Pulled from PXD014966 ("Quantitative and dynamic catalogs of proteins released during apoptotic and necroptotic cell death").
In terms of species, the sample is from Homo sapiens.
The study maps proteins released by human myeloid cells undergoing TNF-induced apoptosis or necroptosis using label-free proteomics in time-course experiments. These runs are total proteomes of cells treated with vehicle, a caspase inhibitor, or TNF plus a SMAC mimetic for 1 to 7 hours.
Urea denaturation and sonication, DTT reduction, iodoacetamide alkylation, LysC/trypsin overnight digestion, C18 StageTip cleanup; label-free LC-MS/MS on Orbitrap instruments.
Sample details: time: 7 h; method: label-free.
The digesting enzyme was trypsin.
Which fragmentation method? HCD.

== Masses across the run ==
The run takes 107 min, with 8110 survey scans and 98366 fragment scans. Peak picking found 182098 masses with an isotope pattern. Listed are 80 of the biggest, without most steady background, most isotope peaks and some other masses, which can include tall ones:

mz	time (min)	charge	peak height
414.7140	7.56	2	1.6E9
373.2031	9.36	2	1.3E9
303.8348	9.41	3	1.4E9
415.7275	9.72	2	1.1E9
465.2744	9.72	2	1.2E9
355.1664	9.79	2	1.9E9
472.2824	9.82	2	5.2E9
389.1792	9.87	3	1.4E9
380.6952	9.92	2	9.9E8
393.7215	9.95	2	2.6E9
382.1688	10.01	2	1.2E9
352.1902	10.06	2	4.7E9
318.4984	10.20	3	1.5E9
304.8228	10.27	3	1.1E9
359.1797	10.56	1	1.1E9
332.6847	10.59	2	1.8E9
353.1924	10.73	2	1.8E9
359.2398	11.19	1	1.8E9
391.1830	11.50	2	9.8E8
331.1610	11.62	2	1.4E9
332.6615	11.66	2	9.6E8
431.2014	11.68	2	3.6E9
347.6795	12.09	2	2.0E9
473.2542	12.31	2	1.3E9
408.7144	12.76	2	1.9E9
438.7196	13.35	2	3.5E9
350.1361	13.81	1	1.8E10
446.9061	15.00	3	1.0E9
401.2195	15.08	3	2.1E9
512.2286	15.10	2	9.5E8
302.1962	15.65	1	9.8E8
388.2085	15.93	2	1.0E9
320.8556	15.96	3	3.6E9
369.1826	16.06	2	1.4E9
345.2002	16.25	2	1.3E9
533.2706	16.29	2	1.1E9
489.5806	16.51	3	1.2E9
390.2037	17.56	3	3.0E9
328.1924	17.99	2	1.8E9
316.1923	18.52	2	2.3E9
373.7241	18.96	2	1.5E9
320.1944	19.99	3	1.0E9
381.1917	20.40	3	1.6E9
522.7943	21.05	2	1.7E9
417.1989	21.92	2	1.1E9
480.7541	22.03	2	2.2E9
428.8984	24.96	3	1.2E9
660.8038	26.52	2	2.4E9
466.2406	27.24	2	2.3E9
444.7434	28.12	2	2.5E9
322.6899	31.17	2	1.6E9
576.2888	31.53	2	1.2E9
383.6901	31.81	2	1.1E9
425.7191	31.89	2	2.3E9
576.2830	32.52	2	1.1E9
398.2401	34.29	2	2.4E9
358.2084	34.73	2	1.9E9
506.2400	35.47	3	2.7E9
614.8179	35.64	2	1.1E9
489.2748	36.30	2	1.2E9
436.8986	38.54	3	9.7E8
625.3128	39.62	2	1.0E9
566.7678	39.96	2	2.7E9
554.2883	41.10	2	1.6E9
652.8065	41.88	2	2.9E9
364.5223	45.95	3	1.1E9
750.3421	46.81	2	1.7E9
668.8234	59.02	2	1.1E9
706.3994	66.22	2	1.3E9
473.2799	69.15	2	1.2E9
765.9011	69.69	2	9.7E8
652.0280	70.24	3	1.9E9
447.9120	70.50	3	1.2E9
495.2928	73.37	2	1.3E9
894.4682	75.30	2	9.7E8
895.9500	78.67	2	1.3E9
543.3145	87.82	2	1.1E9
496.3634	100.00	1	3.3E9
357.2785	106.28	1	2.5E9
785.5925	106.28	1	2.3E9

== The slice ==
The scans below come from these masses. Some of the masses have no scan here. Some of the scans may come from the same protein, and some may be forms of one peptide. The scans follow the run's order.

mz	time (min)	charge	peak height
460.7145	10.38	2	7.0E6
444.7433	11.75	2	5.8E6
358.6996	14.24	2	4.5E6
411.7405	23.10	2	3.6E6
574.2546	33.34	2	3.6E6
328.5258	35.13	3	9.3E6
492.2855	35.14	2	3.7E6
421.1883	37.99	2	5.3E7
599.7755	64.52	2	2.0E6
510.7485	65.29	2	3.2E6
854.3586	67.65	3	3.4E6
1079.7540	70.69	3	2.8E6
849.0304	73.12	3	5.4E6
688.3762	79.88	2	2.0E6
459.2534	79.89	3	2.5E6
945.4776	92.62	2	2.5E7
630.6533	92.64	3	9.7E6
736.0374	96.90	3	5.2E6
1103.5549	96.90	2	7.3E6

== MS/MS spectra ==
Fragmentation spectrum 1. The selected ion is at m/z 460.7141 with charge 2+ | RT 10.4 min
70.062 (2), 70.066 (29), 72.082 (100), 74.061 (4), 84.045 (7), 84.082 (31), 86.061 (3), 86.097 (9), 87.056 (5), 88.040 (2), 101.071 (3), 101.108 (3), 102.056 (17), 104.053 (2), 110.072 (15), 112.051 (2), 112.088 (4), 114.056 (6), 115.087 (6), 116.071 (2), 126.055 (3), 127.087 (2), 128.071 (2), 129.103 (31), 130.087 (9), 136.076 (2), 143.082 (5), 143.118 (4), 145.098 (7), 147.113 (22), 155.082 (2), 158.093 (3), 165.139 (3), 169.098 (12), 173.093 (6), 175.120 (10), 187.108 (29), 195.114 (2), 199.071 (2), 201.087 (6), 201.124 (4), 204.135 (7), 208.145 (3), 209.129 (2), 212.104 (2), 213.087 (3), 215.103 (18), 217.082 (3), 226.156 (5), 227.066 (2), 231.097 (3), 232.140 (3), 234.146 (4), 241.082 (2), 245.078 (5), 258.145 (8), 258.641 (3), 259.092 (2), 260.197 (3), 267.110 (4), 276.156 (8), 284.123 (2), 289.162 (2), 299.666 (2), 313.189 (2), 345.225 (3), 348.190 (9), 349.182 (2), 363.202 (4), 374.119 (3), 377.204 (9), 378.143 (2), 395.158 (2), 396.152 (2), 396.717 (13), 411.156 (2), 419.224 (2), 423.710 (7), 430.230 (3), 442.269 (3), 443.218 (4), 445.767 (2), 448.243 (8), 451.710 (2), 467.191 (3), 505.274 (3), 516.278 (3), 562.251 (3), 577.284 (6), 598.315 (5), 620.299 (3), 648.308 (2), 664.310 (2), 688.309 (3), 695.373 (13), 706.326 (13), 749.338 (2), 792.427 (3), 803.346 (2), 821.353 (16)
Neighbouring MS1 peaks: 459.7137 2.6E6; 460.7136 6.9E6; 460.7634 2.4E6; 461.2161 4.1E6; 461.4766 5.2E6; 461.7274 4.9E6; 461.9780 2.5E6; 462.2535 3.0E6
Call: VDEEATEK
Chance of being right: 99%
Protein: Tyrosine-protein kinase BAZ1B (BAZ1B, Q9UIG0)
Peak annotations: 72.082 -> immonium V, 74.061 -> immonium T, 84.045 -> immonium E-H2O, 84.082 -> immonium K-NH3, 88.040 -> immonium D, 101.108 -> immonium K, 102.056 -> immonium E, 129.103 -> y1-H2O, 130.087 -> y1-NH3, 147.113 -> y1, 187.108 -> a2, 215.103 -> b2, 258.145 -> y2-H2O, 276.156 -> y2, 374.119 -> int(DEE), 377.204 -> y3, 430.230 -> y4-H2O, 448.243 -> y4, 451.710 -> precursor-H2O++, 577.284 -> y5, 706.326 -> y6, 803.346 -> y7-H2O, 821.353 -> y7
Likely interfering peptide: HEEAPGHRPTTNPNASK [z=4] - 234.146 -> y2, 267.110 -> b2, 396.152 -> b3, 419.224 -> y4, 467.191 -> b4, 516.278 -> y5

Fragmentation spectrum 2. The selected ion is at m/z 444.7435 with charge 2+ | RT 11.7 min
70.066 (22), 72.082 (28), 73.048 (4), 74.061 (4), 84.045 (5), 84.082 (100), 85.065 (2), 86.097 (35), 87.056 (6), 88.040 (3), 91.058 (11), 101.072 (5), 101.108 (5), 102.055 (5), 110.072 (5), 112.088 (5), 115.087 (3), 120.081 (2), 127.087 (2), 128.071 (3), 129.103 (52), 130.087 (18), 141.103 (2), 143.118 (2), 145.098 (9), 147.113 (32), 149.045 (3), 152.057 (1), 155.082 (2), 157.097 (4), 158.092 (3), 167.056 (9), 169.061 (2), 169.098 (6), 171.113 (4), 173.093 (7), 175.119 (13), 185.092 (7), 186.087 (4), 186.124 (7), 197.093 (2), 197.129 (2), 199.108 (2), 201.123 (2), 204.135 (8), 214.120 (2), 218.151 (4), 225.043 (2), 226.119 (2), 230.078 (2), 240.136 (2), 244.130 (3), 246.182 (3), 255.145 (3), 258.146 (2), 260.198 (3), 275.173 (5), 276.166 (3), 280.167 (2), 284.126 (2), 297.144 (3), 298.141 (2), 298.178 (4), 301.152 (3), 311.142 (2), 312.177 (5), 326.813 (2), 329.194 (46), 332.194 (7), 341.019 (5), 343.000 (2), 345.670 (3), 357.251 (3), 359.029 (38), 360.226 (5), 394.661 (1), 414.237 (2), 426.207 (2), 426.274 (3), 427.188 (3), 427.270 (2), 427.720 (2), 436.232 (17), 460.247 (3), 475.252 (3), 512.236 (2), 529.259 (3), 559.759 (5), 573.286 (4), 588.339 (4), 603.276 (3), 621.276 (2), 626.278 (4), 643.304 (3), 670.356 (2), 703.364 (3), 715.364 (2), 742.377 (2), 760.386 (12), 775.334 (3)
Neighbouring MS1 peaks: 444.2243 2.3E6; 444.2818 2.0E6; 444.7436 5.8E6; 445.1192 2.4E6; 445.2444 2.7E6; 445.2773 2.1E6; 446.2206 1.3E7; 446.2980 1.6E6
Call: KGDIDNVK
Chance of being right: 99%
Protein: Isoform 2 of Nucleosome-remodeling factor subunit BPTF (BPTF, Q12830-2) (or a close relative)
Peak annotations: 72.082 -> immonium V, 84.082 -> immonium K-NH3, 86.097 -> immonium L/I, 87.056 -> immonium N, 88.040 -> immonium D, 101.108 -> a1, 129.103 -> y1-H2O, 130.087 -> y1-NH3, 147.113 -> y1, 169.098 -> b2-NH3, 186.124 -> b2, 199.108 -> b4-NH3++, 246.182 -> y2, 284.126 -> b3-NH3, 301.152 -> b3, 360.226 -> y3, 414.237 -> b4, 436.232 -> precursor-NH3++, 475.252 -> y4, 512.236 -> b5-NH3, 529.259 -> b5, 588.339 -> y5, 626.278 -> b6-NH3, 643.304 -> b6, 703.364 -> y6, 742.377 -> b7, 760.386 -> y7

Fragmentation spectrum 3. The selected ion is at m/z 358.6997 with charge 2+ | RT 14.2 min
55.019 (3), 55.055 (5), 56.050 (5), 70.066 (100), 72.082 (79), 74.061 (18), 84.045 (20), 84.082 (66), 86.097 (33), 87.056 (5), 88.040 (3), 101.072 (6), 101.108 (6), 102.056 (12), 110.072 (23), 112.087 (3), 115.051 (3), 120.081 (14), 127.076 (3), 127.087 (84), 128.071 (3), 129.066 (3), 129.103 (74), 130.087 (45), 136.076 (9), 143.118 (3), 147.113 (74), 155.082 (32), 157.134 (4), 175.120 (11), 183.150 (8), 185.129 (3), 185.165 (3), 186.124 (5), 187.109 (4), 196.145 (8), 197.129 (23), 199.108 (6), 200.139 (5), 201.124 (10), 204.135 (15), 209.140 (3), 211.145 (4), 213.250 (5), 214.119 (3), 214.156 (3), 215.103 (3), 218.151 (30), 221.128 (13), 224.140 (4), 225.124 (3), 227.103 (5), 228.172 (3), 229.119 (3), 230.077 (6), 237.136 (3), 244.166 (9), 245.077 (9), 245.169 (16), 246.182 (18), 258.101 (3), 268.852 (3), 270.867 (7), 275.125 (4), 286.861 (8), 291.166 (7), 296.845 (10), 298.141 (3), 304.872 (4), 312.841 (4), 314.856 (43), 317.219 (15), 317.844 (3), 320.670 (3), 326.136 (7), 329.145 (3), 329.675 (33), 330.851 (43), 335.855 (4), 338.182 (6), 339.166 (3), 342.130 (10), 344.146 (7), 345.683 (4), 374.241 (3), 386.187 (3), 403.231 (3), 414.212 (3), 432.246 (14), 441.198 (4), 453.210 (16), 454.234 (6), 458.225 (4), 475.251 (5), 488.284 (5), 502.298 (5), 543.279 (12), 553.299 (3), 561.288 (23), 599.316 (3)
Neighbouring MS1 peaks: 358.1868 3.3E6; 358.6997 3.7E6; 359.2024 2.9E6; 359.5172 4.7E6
Call: VENGLGK
Chance of being right: 80%
Not ruled out: something unlisted, probability 20%
Protein: Tyrosine-protein kinase BAZ1B (BAZ1B, Q9UIG0), if the peptide is right
Peak annotations: 72.082 -> immonium V, 84.045 -> immonium E-H2O, 84.082 -> immonium K-NH3, 86.097 -> immonium L/I, 87.056 -> immonium N, 101.108 -> immonium K, 102.056 -> immonium E, 129.103 -> y1-H2O, 130.087 -> y1-NH3, 147.113 -> y1, 186.124 -> y2-H2O, 187.109 -> y2-NH3, 201.124 -> a2, 204.135 -> y2, 229.119 -> b2, 317.219 -> y3, 326.136 -> b3-NH3, 374.241 -> y4, 488.284 -> y5, 599.316 -> y6-H2O

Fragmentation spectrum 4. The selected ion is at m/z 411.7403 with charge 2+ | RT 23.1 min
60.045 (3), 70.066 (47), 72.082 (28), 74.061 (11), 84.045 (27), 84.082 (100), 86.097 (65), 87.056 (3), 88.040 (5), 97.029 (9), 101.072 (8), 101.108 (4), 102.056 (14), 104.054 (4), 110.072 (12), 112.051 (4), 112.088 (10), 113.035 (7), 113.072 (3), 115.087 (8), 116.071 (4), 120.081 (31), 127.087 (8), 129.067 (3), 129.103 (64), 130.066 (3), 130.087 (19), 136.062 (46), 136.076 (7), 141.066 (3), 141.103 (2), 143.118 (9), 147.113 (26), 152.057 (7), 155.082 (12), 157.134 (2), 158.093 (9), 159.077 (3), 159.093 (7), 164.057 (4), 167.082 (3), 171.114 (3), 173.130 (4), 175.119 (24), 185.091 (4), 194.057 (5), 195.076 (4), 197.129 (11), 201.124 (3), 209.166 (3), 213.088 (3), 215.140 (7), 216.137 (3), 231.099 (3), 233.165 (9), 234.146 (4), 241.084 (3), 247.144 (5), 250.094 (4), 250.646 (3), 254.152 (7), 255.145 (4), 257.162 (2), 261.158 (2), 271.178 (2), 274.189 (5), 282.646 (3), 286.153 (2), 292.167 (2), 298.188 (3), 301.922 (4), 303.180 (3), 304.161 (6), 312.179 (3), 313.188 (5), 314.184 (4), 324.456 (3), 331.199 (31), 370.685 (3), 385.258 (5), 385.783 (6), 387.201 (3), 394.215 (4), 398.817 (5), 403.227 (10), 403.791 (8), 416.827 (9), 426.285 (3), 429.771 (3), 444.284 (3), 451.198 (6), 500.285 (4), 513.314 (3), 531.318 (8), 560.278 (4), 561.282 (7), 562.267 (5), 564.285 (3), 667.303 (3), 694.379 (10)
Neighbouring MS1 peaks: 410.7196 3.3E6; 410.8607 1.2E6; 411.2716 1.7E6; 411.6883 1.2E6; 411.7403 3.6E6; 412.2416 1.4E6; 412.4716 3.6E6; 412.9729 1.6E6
Call: KYSLPSK
Chance of being right: 99%
Protein: Tyrosine-protein kinase BAZ1B (BAZ1B, Q9UIG0)
Peak annotations: 60.045 -> immonium S, 70.066 -> immonium P, 84.082 -> immonium K-NH3, 86.097 -> immonium L/I, 101.108 -> a1, 129.103 -> y1-H2O, 130.087 -> y1-NH3, 136.076 -> immonium Y, 147.113 -> y1, 216.137 -> y2-H2O, 234.146 -> y2, 292.167 -> b2, 313.188 -> y3-H2O, 331.199 -> y3, 403.227 -> precursor-NH3++, 444.284 -> y4, 531.318 -> y5, 694.379 -> y6

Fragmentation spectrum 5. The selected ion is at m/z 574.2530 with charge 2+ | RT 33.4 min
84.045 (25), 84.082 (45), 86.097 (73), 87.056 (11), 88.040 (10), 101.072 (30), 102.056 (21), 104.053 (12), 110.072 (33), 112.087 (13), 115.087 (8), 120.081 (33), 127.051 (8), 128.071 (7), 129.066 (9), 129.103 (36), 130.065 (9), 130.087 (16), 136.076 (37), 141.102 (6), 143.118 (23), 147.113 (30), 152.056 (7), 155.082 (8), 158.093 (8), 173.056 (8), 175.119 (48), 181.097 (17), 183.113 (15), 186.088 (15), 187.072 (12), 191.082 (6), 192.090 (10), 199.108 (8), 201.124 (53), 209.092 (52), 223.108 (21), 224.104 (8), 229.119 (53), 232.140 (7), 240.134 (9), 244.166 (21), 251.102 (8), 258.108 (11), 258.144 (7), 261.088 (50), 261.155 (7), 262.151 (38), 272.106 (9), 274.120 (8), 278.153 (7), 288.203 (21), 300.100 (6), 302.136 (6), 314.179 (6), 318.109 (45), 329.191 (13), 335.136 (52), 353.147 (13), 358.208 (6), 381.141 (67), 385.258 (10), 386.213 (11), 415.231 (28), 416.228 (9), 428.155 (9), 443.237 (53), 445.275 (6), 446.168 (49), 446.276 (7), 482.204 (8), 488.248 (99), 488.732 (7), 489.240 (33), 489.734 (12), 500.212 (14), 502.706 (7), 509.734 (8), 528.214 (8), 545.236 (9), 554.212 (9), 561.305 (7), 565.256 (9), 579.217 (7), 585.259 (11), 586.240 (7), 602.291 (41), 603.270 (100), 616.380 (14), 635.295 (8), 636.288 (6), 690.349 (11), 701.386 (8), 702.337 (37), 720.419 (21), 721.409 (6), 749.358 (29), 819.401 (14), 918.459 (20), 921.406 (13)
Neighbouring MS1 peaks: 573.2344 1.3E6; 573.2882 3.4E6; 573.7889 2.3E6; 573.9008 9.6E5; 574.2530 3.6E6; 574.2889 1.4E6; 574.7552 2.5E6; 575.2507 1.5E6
Call: YN(-nh3)GQVC(cam)GGPGR
Chance of being right: 65%
Not ruled out: YNGQ(-nh3)VC(cam)GGPGR, probability 5%; something unlisted, probability 30%
Protein: Integrin beta-2 (ITGB2, P05107), if the peptide is right
Peak annotations under the best match: 84.045 -> immonium Q-NH3, 101.072 -> immonium Q, 112.087 -> immonium R-NH3, 136.076 -> immonium Y, 158.093 -> y1-NH3, 175.119 -> y1, 232.140 -> y2, 261.088 -> b2, 300.100 -> b3-H2O, 302.136 -> y6++, 318.109 -> b3, 329.191 -> y3, 386.213 -> y4, 428.155 -> b4-H2O, 443.237 -> y5, 446.168 -> b4, 528.214 -> b5-NH3, 545.236 -> b5, 586.240 -> y6-NH3, 603.270 -> y6, 702.337 -> y7

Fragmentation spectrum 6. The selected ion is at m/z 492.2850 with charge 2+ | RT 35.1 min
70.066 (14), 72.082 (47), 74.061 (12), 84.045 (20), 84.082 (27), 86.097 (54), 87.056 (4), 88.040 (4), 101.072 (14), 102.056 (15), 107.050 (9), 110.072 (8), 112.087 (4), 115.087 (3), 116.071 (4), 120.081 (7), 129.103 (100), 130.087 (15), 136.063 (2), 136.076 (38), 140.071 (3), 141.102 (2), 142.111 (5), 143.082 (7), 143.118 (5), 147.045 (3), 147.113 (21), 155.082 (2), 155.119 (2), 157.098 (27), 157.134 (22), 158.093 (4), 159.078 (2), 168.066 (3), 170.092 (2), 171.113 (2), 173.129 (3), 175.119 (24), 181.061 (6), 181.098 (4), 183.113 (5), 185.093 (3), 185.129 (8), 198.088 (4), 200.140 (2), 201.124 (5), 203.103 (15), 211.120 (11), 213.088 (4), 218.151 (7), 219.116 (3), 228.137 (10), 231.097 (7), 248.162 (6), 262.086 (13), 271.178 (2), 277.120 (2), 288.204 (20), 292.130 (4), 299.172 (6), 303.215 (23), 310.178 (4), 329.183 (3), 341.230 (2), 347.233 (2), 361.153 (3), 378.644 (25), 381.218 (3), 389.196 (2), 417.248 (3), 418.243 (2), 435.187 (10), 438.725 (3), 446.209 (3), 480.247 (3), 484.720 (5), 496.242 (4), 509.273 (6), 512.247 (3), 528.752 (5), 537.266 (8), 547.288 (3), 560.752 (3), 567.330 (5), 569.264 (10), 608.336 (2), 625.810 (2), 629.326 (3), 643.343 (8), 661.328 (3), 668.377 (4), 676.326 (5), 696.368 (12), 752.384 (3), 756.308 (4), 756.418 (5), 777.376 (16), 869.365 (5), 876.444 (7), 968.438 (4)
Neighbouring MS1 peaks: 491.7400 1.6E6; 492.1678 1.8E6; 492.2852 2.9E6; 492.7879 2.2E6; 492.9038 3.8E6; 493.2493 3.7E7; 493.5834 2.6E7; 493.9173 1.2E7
Call: ARLPEELR
Chance of being right: 98%
Protein: Tyrosine-protein kinase BAZ1B (BAZ1B, Q9UIG0)
Peak annotations: 70.066 -> immonium P, 84.045 -> immonium E-H2O, 86.097 -> immonium L/I, 102.056 -> immonium E, 112.087 -> immonium R-NH3, 158.093 -> y1-NH3, 175.119 -> y1, 211.120 -> b2-NH3, 271.178 -> y2-NH3, 288.204 -> y2, 341.230 -> b3, 417.248 -> y3, 567.330 -> b5, 643.343 -> y5, 668.377 -> a6, 696.368 -> b6, 756.418 -> y6
Likely interfering peptide: GVAINM(ox)VTEEDKR [z=3] - 157.098 -> b2, 228.137 -> b3, 303.215 -> y2, 418.243 -> y3, 547.288 -> y4, 676.326 -> y5, 777.376 -> y6, 876.444 -> y7

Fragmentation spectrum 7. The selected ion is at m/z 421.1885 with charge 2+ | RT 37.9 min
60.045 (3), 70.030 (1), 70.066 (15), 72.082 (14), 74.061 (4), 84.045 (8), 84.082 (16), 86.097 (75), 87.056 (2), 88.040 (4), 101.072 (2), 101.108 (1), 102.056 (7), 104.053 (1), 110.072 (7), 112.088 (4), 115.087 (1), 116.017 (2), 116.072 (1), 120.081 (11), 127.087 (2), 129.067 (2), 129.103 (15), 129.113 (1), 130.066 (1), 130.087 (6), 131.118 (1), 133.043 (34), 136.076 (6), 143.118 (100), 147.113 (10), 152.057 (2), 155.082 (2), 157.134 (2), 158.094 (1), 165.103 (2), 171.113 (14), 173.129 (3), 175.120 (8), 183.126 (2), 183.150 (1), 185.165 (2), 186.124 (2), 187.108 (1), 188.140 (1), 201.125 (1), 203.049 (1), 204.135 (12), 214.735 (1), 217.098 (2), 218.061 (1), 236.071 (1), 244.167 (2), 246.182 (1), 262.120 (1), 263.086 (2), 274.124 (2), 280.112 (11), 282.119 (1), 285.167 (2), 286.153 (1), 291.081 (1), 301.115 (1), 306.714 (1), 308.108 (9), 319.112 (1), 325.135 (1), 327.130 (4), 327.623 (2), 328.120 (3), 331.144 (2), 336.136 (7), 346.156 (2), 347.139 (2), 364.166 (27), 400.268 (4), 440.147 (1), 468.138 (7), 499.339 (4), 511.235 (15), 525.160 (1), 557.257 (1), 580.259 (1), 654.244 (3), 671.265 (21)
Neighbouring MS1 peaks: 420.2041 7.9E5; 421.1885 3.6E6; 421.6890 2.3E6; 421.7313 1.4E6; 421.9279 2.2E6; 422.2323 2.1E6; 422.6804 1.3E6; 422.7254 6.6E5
Call: GLC(cam)FC(cam)GK
Chance of being right: 99%
Protein: Integrin beta-2 (ITGB2, P05107)
Peak annotations: 84.082 -> immonium K-NH3, 86.097 -> immonium L/I, 101.108 -> immonium K, 120.081 -> immonium F, 129.103 -> y1-H2O, 130.087 -> y1-NH3, 133.043 -> immonium C(cam), 143.118 -> a2, 147.113 -> y1, 171.113 -> b2, 186.124 -> y2-H2O, 187.108 -> y2-NH3, 204.135 -> y2, 218.061 -> int(C(cam)G), 274.124 -> int(LC(cam)), 280.112 -> int(C(cam)F-CO), 308.108 -> int(C(cam)F), 327.623 -> y5-NH3++, 331.144 -> b3, 336.136 -> y5++, 346.156 -> y3-H2O, 347.139 -> y3-NH3, 364.166 -> y3, 468.138 -> int(C(cam)FC(cam)), 511.235 -> y4, 525.160 -> int(C(cam)FC(cam)G), 654.244 -> y5-NH3, 671.265 -> y5

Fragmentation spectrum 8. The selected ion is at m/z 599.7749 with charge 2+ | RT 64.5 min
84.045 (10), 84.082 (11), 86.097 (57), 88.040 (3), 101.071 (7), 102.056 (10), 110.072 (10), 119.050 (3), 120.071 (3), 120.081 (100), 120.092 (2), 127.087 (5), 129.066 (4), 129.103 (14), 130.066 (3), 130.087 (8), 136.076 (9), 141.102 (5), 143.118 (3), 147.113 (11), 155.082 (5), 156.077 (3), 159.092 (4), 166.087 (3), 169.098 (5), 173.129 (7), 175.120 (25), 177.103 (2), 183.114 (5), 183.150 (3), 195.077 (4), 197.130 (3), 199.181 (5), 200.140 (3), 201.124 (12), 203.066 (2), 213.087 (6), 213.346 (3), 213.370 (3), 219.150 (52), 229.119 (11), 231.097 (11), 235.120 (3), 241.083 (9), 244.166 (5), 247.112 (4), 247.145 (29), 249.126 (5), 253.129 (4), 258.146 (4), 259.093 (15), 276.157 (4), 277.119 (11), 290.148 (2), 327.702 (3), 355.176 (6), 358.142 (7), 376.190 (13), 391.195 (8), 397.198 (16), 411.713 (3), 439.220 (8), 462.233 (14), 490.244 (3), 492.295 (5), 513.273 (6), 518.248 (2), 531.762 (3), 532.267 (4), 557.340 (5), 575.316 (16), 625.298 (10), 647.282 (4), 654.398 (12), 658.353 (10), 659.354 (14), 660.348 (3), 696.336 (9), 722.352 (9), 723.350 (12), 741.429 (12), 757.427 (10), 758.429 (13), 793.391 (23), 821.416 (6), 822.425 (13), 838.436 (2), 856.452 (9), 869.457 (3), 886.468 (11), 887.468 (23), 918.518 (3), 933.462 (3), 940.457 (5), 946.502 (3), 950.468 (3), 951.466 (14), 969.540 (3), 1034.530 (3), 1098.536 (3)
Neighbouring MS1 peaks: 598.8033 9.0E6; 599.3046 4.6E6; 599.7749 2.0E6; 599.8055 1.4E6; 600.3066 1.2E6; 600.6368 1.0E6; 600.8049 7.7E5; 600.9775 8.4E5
Call: EEFPAWYEK
Chance of being right: 99%
Protein: Tyrosine-protein kinase BAZ1B (BAZ1B, Q9UIG0)
Peak annotations: 84.045 -> immonium E-H2O, 84.082 -> immonium K-NH3, 102.056 -> a1, 120.081 -> immonium F, 129.103 -> y1-H2O, 130.087 -> y1-NH3, 136.076 -> immonium Y, 147.113 -> y1, 159.092 -> immonium W, 231.097 -> a2, 241.083 -> b2-H2O, 258.146 -> y2-H2O, 259.093 -> b2, 276.157 -> y2, 355.176 -> int(PAW), 397.198 -> y6++, 439.220 -> y3, 625.298 -> y4, 647.282 -> int(PAWYE), 696.336 -> y5, 793.391 -> y6, 940.457 -> y7
Likely interfering peptide: VFEVM(ox)LATDR [z=2] - 175.120 -> y1, 247.145 -> b2, 290.148 -> y2, 376.190 -> b3, 391.195 -> y3, 462.233 -> y4, 575.316 -> y5, 722.352 -> y6, 821.416 -> y7, 950.468 -> y8

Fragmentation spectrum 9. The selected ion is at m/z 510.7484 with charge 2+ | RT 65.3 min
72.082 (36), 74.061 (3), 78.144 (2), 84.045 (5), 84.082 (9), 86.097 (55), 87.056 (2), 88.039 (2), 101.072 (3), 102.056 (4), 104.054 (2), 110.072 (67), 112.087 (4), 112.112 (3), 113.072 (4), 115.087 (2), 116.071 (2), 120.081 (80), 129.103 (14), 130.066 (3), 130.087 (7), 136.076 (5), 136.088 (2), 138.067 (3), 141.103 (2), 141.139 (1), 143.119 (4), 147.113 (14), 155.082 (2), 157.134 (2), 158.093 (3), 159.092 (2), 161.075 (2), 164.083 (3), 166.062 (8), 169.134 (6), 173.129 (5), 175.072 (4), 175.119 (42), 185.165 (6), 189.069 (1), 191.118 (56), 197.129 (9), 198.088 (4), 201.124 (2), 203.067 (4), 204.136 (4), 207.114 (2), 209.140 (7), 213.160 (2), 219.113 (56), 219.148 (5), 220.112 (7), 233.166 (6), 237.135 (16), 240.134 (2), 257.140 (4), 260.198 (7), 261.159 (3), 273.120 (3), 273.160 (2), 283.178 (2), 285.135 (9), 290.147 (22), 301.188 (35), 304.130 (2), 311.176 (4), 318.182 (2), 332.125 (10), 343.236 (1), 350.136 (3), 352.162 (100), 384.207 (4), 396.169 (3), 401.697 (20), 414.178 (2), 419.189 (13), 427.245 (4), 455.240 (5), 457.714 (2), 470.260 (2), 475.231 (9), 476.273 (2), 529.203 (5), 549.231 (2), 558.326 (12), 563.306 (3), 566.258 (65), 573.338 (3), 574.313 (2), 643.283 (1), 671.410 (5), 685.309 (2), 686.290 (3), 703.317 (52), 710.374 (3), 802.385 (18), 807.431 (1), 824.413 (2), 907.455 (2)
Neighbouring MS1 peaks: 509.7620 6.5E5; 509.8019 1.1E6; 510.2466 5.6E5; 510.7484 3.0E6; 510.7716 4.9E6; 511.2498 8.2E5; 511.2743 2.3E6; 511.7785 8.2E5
Call: none found

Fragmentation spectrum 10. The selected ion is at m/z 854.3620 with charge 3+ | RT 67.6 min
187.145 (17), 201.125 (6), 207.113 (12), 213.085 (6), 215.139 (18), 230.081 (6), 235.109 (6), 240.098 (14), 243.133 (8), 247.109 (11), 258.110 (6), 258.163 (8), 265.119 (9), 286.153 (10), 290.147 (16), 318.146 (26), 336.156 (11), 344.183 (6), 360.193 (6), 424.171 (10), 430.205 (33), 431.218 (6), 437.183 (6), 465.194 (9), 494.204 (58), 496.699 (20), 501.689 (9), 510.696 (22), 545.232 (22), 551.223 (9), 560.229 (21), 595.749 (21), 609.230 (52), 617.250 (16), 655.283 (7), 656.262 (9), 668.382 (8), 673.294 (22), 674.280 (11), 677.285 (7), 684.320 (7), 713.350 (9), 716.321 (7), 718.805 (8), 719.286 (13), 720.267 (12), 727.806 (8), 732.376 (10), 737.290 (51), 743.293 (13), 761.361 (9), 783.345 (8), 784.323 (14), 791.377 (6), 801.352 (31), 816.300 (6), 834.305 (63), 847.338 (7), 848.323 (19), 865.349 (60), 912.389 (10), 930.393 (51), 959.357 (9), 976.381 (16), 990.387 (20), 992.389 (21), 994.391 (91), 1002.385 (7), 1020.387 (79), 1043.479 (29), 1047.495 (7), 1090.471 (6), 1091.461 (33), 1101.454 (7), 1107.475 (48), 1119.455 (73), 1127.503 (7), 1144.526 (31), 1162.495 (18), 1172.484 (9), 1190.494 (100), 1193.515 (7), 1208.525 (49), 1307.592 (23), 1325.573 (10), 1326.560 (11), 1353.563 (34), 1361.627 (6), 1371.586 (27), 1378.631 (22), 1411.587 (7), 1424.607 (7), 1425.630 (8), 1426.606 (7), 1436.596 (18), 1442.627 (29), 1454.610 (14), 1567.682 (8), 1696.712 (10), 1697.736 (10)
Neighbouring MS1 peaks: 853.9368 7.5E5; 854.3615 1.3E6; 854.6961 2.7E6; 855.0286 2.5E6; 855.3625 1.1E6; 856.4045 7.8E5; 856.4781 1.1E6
Call: ERDSEGC(cam)WVAYTLEQQDGM(ox)DR
Chance of being right: 99%
Protein: Integrin beta-2 (ITGB2, P05107)
Peak annotations: 187.145 -> int(TL-CO), 207.113 -> int(AY-CO), 215.139 -> int(TL), 235.109 -> int(AY), 240.098 -> int(EQ-H2O), 243.133 -> int(LE), 247.109 -> int(YT-H2O), 258.110 -> int(EQ), 265.119 -> int(YT), 286.153 -> b2, 290.147 -> y2, 318.146 -> int(AYT-H2O), 336.156 -> int(AYT), 344.183 -> int(TLE), 424.171 -> y7-H2O++, 430.205 -> y4-CH4SO, 437.183 -> y3, 494.204 -> y4, 501.689 -> b8-H2O++, 510.696 -> b8++, 545.232 -> y9-H2O++, 551.223 -> b9-H2O++, 560.229 -> b9++, 595.749 -> b10++, 609.230 -> y5, 617.250 -> b5, 656.262 -> b6-H2O, 673.294 -> y6-CH4SO, 674.280 -> b6, 677.285 -> b11++, 718.805 -> b12-H2O++, 719.286 -> y6-H2O, 720.267 -> y6-NH3, 727.806 -> b12++, 737.290 -> y6, 801.352 -> y7-CH4SO, 816.300 -> b7-H2O, 834.305 -> b7, 847.338 -> y7-H2O, 848.323 -> y7-NH3, 865.349 -> y7, 930.393 -> y8-CH4SO, 976.381 -> y8-H2O, 992.389 -> a8, 994.391 -> y8, 1002.385 -> b8-H2O, 1020.387 -> b8, 1043.479 -> y9-CH4SO, 1091.461 -> a9, 1101.454 -> b9-H2O, 1107.475 -> y9, 1119.455 -> b9, 1144.526 -> y10-CH4SO, 1162.495 -> a10, 1172.484 -> b10-H2O, 1190.494 -> b10, 1208.525 -> y10, 1307.592 -> y11-CH4SO, 1353.563 -> b11, 1371.586 -> y11, 1378.631 -> y12-CH4SO, 1424.607 -> y12-H2O, 1426.606 -> a12, 1436.596 -> b12-H2O, 1442.627 -> y12, 1454.610 -> b12, 1567.682 -> b13

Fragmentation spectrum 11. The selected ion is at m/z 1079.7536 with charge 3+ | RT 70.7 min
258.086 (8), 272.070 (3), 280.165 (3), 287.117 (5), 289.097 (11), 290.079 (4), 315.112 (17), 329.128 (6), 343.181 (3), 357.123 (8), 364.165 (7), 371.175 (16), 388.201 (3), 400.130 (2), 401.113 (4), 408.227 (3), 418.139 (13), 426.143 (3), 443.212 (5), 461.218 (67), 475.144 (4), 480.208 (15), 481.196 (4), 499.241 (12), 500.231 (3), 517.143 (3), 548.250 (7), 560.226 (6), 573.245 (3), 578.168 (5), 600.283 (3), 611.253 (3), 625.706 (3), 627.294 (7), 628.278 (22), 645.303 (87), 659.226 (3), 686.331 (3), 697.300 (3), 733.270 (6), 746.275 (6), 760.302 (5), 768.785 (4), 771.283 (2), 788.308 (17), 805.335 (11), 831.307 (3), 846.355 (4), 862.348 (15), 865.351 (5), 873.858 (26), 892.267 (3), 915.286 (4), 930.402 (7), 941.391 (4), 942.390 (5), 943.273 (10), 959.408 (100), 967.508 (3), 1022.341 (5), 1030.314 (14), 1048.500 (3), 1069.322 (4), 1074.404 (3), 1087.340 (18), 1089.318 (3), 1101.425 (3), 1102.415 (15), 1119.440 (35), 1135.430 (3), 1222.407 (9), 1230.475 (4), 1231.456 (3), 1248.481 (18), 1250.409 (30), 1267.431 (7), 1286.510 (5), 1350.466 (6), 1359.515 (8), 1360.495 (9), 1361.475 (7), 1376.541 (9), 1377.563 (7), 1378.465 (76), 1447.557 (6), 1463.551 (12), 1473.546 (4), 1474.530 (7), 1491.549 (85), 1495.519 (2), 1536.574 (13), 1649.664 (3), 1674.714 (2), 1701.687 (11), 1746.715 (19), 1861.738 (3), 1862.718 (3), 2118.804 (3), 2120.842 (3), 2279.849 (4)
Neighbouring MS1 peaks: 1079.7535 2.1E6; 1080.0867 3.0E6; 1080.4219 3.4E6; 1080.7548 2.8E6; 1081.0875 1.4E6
Call: C(cam)N(-nh3)VC(cam)EC(cam)HSGYQLPLC(cam)QEC(cam)PGC(cam)PSPC(cam)GK
Chance of being right: 70%
Not ruled out: something unlisted, probability 30%
Protein: Integrin beta-2 (ITGB2, P05107), if the peptide is right
Peak annotations: 272.070 -> int(C(cam)E-H2O), 289.097 -> int(C(cam)Q), 290.079 -> int(C(cam)E), 315.112 -> int(C(cam)PG), 329.128 -> a3, 357.123 -> b3, 364.165 -> y3, 371.175 -> int(PLC(cam)), 400.130 -> int(C(cam)QE-H2O), 418.139 -> int(C(cam)QE), 461.218 -> y4, 475.144 -> int(C(cam)PGC(cam)), 480.208 -> y9++, 548.250 -> y5, 560.226 -> y10++, 578.168 -> int(C(cam)QEC(cam)), 625.706 -> b10++, 627.294 -> y6-H2O, 628.278 -> y6-NH3, 645.303 -> y6, 746.275 -> b12++, 768.785 -> y13++, 788.308 -> y7-NH3, 805.335 -> y7, 862.348 -> y8, 865.351 -> y15-NH3++, 873.858 -> y15++, 930.402 -> y16++, 941.391 -> y9-H2O, 942.390 -> y9-NH3, 959.408 -> y9, 1030.314 -> b8, 1069.322 -> b9-H2O, 1087.340 -> b9, 1101.425 -> y10-H2O, 1102.415 -> y10-NH3, 1119.440 -> y10, 1222.407 -> a10, 1230.475 -> y11-H2O, 1231.456 -> y11-NH3, 1248.481 -> y11, 1250.409 -> b10, 1350.466 -> a11, 1359.515 -> y12-NH3, 1376.541 -> y12, 1378.465 -> b11, 1463.551 -> a12, 1473.546 -> b12-H2O, 1474.530 -> b12-NH3, 1491.549 -> b12, 1536.574 -> y13, 1649.664 -> y14, 1701.687 -> b14, 1746.715 -> y15, 2118.804 -> b17

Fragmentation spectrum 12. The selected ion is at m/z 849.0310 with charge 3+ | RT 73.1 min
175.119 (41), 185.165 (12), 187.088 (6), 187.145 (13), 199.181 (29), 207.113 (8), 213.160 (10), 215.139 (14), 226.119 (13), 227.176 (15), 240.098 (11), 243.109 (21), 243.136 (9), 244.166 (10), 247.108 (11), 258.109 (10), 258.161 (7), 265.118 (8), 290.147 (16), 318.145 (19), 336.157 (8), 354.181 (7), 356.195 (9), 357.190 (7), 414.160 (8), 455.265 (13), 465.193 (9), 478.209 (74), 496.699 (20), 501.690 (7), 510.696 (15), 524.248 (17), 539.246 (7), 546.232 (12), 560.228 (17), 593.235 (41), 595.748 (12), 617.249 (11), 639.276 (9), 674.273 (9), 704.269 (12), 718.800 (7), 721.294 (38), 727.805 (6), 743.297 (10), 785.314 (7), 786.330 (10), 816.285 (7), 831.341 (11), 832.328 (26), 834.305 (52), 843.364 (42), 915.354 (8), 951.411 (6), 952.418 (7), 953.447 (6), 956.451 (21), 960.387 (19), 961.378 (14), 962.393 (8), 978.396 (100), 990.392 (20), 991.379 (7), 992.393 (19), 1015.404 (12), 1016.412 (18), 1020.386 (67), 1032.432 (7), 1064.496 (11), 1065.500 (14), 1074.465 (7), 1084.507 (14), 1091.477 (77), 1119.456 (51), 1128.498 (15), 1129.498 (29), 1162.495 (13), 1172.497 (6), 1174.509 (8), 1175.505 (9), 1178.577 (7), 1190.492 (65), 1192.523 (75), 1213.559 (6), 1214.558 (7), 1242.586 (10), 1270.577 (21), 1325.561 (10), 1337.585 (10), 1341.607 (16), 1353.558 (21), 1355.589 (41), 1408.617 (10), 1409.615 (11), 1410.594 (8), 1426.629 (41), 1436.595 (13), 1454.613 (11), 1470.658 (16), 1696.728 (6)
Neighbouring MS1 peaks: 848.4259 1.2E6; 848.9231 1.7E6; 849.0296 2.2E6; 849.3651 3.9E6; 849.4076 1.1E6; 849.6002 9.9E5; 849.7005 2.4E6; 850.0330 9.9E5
Against scan 10, this peptide measures about 15.99 Da lighter. The peaks in common include scan 10's b9, b9++, b10, b10++, b11, b12, b12++ and y2. Moved by the same mass: scan 10's y4 to 478.209, y5 to 593.235, y6 to 721.294, y8 to 978.396, y9 to 1091.477.
Call: ERDSEGC(cam)WVAYTLEQQDGMDR
Chance of being right: 99%
Protein: Integrin beta-2 (ITGB2, P05107)
Peak annotations: 175.119 -> y1, 187.145 -> int(TL-CO), 215.139 -> int(TL), 240.098 -> int(EQ-H2O), 243.136 -> int(LE), 247.108 -> int(YT-H2O), 258.109 -> int(EQ), 265.118 -> int(YT), 290.147 -> y2, 318.145 -> int(AYT-H2O), 336.157 -> int(AYT), 357.190 -> int(WVA), 478.209 -> y4, 501.690 -> b8-H2O++, 510.696 -> b8++, 560.228 -> b9++, 593.235 -> y5, 595.748 -> b10++, 617.249 -> b5, 674.273 -> b6, 704.269 -> y6-NH3, 718.800 -> b12-H2O++, 721.294 -> y6, 727.805 -> b12++, 831.341 -> y7-H2O, 832.328 -> y7-NH3, 834.305 -> b7, 960.387 -> y8-H2O, 961.378 -> y8-NH3, 978.396 -> y8, 992.393 -> a8, 1020.386 -> b8, 1091.477 -> y9, 1119.456 -> b9, 1162.495 -> a10, 1174.509 -> y10-H2O, 1175.505 -> y10-NH3, 1190.492 -> b10, 1192.523 -> y10, 1325.561 -> a11, 1337.585 -> y11-H2O, 1353.558 -> b11, 1355.589 -> y11, 1408.617 -> y12-H2O, 1409.615 -> y12-H2O isotope, 1426.629 -> y12, 1436.595 -> b12-H2O, 1454.613 -> b12, 1696.728 -> b14
Likely interfering peptide: VINQILTEMDGM(ox)STK [z=2] - 213.160 -> b2, 455.265 -> b4, 539.246 -> y5, 785.314 -> y7, 1015.404 -> y9, 1128.498 -> y10

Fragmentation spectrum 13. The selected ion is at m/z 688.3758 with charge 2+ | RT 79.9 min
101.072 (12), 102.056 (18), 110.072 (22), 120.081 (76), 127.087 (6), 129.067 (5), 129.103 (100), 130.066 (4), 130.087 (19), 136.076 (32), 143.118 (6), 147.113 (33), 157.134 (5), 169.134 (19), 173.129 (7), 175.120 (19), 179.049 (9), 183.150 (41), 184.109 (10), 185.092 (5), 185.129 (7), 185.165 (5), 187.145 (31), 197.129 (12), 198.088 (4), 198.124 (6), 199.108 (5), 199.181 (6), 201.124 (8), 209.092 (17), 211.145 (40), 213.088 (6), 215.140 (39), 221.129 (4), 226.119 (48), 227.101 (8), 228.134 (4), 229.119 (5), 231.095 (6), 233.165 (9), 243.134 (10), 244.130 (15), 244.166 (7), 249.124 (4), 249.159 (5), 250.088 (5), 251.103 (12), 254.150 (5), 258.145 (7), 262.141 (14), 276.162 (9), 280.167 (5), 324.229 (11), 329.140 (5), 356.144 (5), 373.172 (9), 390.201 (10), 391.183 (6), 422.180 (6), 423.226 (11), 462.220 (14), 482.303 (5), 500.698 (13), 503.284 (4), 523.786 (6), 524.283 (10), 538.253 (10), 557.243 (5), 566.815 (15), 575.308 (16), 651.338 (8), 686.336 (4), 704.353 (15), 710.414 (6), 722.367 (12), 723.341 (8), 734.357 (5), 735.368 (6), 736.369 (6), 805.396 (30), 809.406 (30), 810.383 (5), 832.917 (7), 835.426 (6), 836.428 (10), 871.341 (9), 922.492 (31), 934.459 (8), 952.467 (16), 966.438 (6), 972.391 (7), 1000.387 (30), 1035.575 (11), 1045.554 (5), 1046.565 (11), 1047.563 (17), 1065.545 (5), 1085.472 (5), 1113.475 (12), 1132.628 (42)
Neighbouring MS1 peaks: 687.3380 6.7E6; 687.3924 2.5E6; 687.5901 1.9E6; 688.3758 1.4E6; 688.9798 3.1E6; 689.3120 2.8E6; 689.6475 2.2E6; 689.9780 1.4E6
Call: DKPLLSALDFEK
Chance of being right: 99%
Protein: tRNA endonuclease ANKZF1 (ANKZF1, Q9H8Y5)
Peak annotations: 102.056 -> immonium E, 120.081 -> immonium F, 129.103 -> y1-H2O, 130.087 -> y1-NH3, 147.113 -> y1, 226.119 -> b2-H2O, 227.101 -> b2-NH3, 244.130 -> b2, 258.145 -> y2-H2O, 324.229 -> int(PLL), 423.226 -> y3, 538.253 -> y4, 566.815 -> y10++, 651.338 -> y5, 722.367 -> y6, 809.406 -> y7, 922.492 -> y8, 1035.575 -> y9, 1132.628 -> y10

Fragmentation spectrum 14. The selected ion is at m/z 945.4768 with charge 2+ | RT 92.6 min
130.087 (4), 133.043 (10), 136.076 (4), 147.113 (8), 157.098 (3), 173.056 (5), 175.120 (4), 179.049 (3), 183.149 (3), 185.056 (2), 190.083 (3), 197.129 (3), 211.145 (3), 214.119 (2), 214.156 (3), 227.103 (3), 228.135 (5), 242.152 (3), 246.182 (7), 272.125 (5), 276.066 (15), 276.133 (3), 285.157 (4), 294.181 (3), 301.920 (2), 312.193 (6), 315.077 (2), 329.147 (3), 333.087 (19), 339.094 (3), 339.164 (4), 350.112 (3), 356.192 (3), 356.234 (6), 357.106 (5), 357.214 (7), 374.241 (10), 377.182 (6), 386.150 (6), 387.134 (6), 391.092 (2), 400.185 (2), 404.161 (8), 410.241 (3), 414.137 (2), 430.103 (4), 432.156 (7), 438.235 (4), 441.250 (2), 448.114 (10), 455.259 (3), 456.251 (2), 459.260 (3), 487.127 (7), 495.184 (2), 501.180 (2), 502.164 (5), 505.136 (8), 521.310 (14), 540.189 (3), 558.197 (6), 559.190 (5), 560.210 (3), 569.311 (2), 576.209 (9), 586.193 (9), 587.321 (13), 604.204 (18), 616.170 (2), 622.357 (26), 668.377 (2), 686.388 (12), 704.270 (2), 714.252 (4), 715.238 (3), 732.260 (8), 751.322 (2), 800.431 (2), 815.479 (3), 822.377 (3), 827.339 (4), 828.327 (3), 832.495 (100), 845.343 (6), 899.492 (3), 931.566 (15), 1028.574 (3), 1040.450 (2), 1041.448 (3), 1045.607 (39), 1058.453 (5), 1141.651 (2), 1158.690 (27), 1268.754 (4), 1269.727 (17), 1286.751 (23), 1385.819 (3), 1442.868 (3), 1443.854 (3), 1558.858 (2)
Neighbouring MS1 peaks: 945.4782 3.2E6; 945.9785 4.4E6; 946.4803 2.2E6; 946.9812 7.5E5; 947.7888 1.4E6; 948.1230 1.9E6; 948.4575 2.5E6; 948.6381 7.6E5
Call: GDC(cam)DGVQINVPITFQVK
Chance of being right: 99%
Protein: Integrin beta-2 (ITGB2, P05107)
Peak annotations: 130.087 -> y1-NH3, 133.043 -> immonium C(cam), 147.113 -> y1, 157.098 -> int(GV), 173.056 -> b2, 183.149 -> int(PI-CO), 197.129 -> int(VP), 211.145 -> int(PI), 214.119 -> int(NV), 214.156 -> int(QI-CO), 228.135 -> int(VQ), 242.152 -> int(QI), 246.182 -> y2, 272.125 -> int(DGV), 276.066 -> int(DC(cam)), 276.133 -> int(FQ), 285.157 -> int(GVQ), 294.181 -> int(PIT-H2O), 312.193 -> int(PIT), 315.077 -> b3-H2O, 333.087 -> b3, 356.192 -> int(QIN), 357.214 -> y3-NH3, 374.241 -> y3, 377.182 -> int(TFQ), 391.092 -> int(DC(cam)D), 400.185 -> int(DGVQ), 430.103 -> b4-H2O, 432.156 -> int(C(cam)DGV), 448.114 -> b4, 455.259 -> int(VQIN), 459.260 -> int(PITF), 487.127 -> b5-H2O, 505.136 -> b5, 521.310 -> y4, 576.209 -> a6, 586.193 -> b6-H2O, 587.321 -> int(PITFQ), 604.204 -> b6, 622.357 -> y5, 686.388 -> int(PITFQV), 704.270 -> a7, 714.252 -> b7-H2O, 715.238 -> b7-NH3, 732.260 -> b7, 827.339 -> b8-H2O, 828.327 -> b8-NH3, 832.495 -> y7, 845.343 -> b8, 931.566 -> y8, 1028.574 -> y9-NH3, 1040.450 -> b10-H2O, 1041.448 -> b10-H2O isotope, 1045.607 -> y9, 1058.453 -> b10, 1158.690 -> y10, 1269.727 -> y11-NH3, 1286.751 -> y11, 1385.819 -> y12

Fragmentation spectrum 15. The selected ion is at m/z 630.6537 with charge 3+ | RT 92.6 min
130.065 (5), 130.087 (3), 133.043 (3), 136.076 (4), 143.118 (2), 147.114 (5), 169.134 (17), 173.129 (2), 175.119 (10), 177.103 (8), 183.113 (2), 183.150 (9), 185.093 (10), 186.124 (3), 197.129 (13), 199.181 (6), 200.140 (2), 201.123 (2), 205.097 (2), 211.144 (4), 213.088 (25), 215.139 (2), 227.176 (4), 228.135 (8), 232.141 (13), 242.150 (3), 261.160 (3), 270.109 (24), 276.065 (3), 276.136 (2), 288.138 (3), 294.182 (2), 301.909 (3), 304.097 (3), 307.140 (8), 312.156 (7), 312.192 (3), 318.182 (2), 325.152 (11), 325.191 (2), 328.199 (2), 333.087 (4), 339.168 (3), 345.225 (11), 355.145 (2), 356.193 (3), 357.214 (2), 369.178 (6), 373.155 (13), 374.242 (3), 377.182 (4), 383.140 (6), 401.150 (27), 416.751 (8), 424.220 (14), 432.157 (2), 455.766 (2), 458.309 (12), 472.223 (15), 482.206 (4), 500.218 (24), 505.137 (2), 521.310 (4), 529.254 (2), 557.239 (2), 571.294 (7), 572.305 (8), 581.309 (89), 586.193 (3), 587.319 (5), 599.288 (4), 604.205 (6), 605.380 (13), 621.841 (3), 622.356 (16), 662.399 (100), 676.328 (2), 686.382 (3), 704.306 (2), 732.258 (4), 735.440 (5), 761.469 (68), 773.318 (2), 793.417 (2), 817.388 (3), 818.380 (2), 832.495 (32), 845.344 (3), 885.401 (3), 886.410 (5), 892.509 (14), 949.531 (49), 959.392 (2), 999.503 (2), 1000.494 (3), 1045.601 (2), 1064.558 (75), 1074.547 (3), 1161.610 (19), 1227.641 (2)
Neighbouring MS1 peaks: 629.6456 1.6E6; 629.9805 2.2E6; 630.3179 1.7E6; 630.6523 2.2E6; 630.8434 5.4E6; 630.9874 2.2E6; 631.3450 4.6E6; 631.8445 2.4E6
Same neutral mass as scan 14, in a different charge state and at about the same time. Recurring here: scan 14's b7, b8, y1, y3, y4, y5, y7 and y9.
Call: GDC(cam)DGVQINVPITFQVK
Chance of being right: 90%
Protein: Integrin beta-2 (ITGB2, P05107)
Peak annotations: 130.087 -> y1-NH3, 133.043 -> immonium C(cam), 147.114 -> y1, 261.160 -> y4++, 333.087 -> b3, 357.214 -> y3-NH3, 374.242 -> y3, 416.751 -> y7++, 505.137 -> b5, 521.310 -> y4, 586.193 -> b6-H2O, 604.205 -> b6, 622.356 -> y5, 732.258 -> b7, 735.440 -> y6, 832.495 -> y7, 845.344 -> b8, 959.392 -> b9, 1045.601 -> y9
Likely interfering peptide: VPDGMVGFIIGR [z=2] - 175.119 -> y1, 197.129 -> b2, 232.141 -> y2, 312.156 -> b3, 345.225 -> y3, 369.178 -> b4, 458.309 -> y4, 500.218 -> b5, 599.288 -> b6, 605.380 -> y5, 662.399 -> y6, 761.469 -> y7, 892.509 -> y8, 949.531 -> y9, 1064.558 -> y10, 1161.610 -> y11

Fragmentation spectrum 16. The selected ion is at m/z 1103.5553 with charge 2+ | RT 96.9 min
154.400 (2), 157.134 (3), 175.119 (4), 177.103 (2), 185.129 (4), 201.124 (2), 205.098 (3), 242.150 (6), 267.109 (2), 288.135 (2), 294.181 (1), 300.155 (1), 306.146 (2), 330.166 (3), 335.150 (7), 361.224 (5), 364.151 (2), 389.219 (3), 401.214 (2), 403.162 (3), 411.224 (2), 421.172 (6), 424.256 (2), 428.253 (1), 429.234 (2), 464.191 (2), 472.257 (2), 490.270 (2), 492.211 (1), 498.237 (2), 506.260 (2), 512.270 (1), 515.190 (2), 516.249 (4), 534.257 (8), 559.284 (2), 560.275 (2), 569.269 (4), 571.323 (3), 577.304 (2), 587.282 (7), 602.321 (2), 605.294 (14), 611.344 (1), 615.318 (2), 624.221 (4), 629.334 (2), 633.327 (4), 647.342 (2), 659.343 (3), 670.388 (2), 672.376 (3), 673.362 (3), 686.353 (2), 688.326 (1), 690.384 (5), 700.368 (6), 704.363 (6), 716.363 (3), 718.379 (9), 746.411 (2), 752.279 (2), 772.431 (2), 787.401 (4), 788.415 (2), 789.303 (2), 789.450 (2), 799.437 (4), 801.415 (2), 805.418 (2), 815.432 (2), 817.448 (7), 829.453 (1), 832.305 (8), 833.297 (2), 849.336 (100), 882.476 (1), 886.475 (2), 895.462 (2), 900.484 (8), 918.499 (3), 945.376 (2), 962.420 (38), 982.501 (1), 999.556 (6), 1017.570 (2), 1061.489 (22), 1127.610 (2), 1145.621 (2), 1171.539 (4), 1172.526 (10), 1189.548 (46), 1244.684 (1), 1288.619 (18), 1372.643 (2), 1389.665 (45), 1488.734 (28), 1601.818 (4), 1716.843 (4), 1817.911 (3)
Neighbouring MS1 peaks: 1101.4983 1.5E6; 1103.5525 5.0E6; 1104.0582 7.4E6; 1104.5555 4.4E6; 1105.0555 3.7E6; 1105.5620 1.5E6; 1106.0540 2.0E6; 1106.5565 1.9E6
Call: ALGFTDIVTVQVLPQC(cam)EC(cam)R
Chance of being right: 99%
Protein: Integrin beta-2 (ITGB2, P05107)
Peak annotations: 157.134 -> a2, 175.119 -> y1, 177.103 -> int(GF-CO), 185.129 -> b2, 201.124 -> int(VT), 205.098 -> int(GF), 242.150 -> b3, 288.135 -> int(GFT-H2O), 306.146 -> int(GFT), 330.166 -> int(TDI), 335.150 -> y2, 361.224 -> a4, 364.151 -> int(FTD), 389.219 -> b4, 421.172 -> int(GFTD), 428.253 -> int(VTVQ), 429.234 -> int(TDIV), 464.191 -> y3, 472.257 -> b5-H2O, 490.270 -> b5, 515.190 -> int(PQC(cam)E), 577.304 -> a6, 587.282 -> b6-H2O, 605.294 -> b6, 624.221 -> y4, 690.384 -> a7, 700.368 -> b7-H2O, 718.379 -> b7, 752.279 -> y5, 789.450 -> a8, 799.437 -> b8-H2O, 801.415 -> y13++, 817.448 -> b8, 832.305 -> y6-NH3, 849.336 -> y6, 900.484 -> b9-H2O, 918.499 -> b9, 962.420 -> y7, 999.556 -> b10-H2O, 1017.570 -> b10, 1061.489 -> y8, 1127.610 -> b11-H2O, 1145.621 -> b11, 1171.539 -> y9-H2O, 1172.526 -> y9-NH3, 1189.548 -> y9, 1244.684 -> b12, 1288.619 -> y10, 1372.643 -> y11-NH3, 1389.665 -> y11, 1488.734 -> y12, 1601.818 -> y13, 1716.843 -> y14

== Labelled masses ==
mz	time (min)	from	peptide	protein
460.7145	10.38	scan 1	VDEEATEK	BAZ1B
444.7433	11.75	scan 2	KGDIDNVK	BPTF (or a close relative)
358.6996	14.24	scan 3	VENGLGK (uncertain)	BAZ1B, if the peptide is right
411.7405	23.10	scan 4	KYSLPSK	BAZ1B
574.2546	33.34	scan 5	YN(-nh3)GQVC(cam)GGPGR (uncertain)	ITGB2, if the peptide is right
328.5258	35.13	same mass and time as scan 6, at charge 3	ARLPEELR	BAZ1B
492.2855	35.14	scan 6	ARLPEELR	BAZ1B
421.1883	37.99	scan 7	GLC(cam)FC(cam)GK	ITGB2
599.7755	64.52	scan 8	EEFPAWYEK	BAZ1B
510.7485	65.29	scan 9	unassigned	-
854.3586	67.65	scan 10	ERDSEGC(cam)WVAYTLEQQDGM(ox)DR	ITGB2
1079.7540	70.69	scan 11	C(cam)N(-nh3)VC(cam)EC(cam)HSGYQLPLC(cam)QEC(cam)PGC(cam)PSPC(cam)GK (uncertain)	ITGB2, if the peptide is right
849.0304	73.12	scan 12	ERDSEGC(cam)WVAYTLEQQDGMDR	ITGB2
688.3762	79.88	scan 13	DKPLLSALDFEK	ANKZF1
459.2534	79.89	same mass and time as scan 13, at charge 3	DKPLLSALDFEK	ANKZF1
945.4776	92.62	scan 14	GDC(cam)DGVQINVPITFQVK	ITGB2
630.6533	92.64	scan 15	GDC(cam)DGVQINVPITFQVK	ITGB2
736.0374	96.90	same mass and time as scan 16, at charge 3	ALGFTDIVTVQVLPQC(cam)EC(cam)R	ITGB2
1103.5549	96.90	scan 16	ALGFTDIVTVQVLPQC(cam)EC(cam)R	ITGB2

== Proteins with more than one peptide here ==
- Scans 1, 4, 6 and 8: 4 peptides of Tyrosine-protein kinase BAZ1B (BAZ1B, Q9UIG0). These scans cover residues 78-86, 143-150, 281-287 and 512-519 of its 1483 residues. Scan 3 may belong here too.
- Scans 7, 10, 12, 14, 15 and 16: 4 peptides of Integrin beta-2 (ITGB2, P05107). These scans cover residues 398-414, 430-448, 555-561 and 664-684 of its 769 residues. Scans 5 and 11 may belong here too.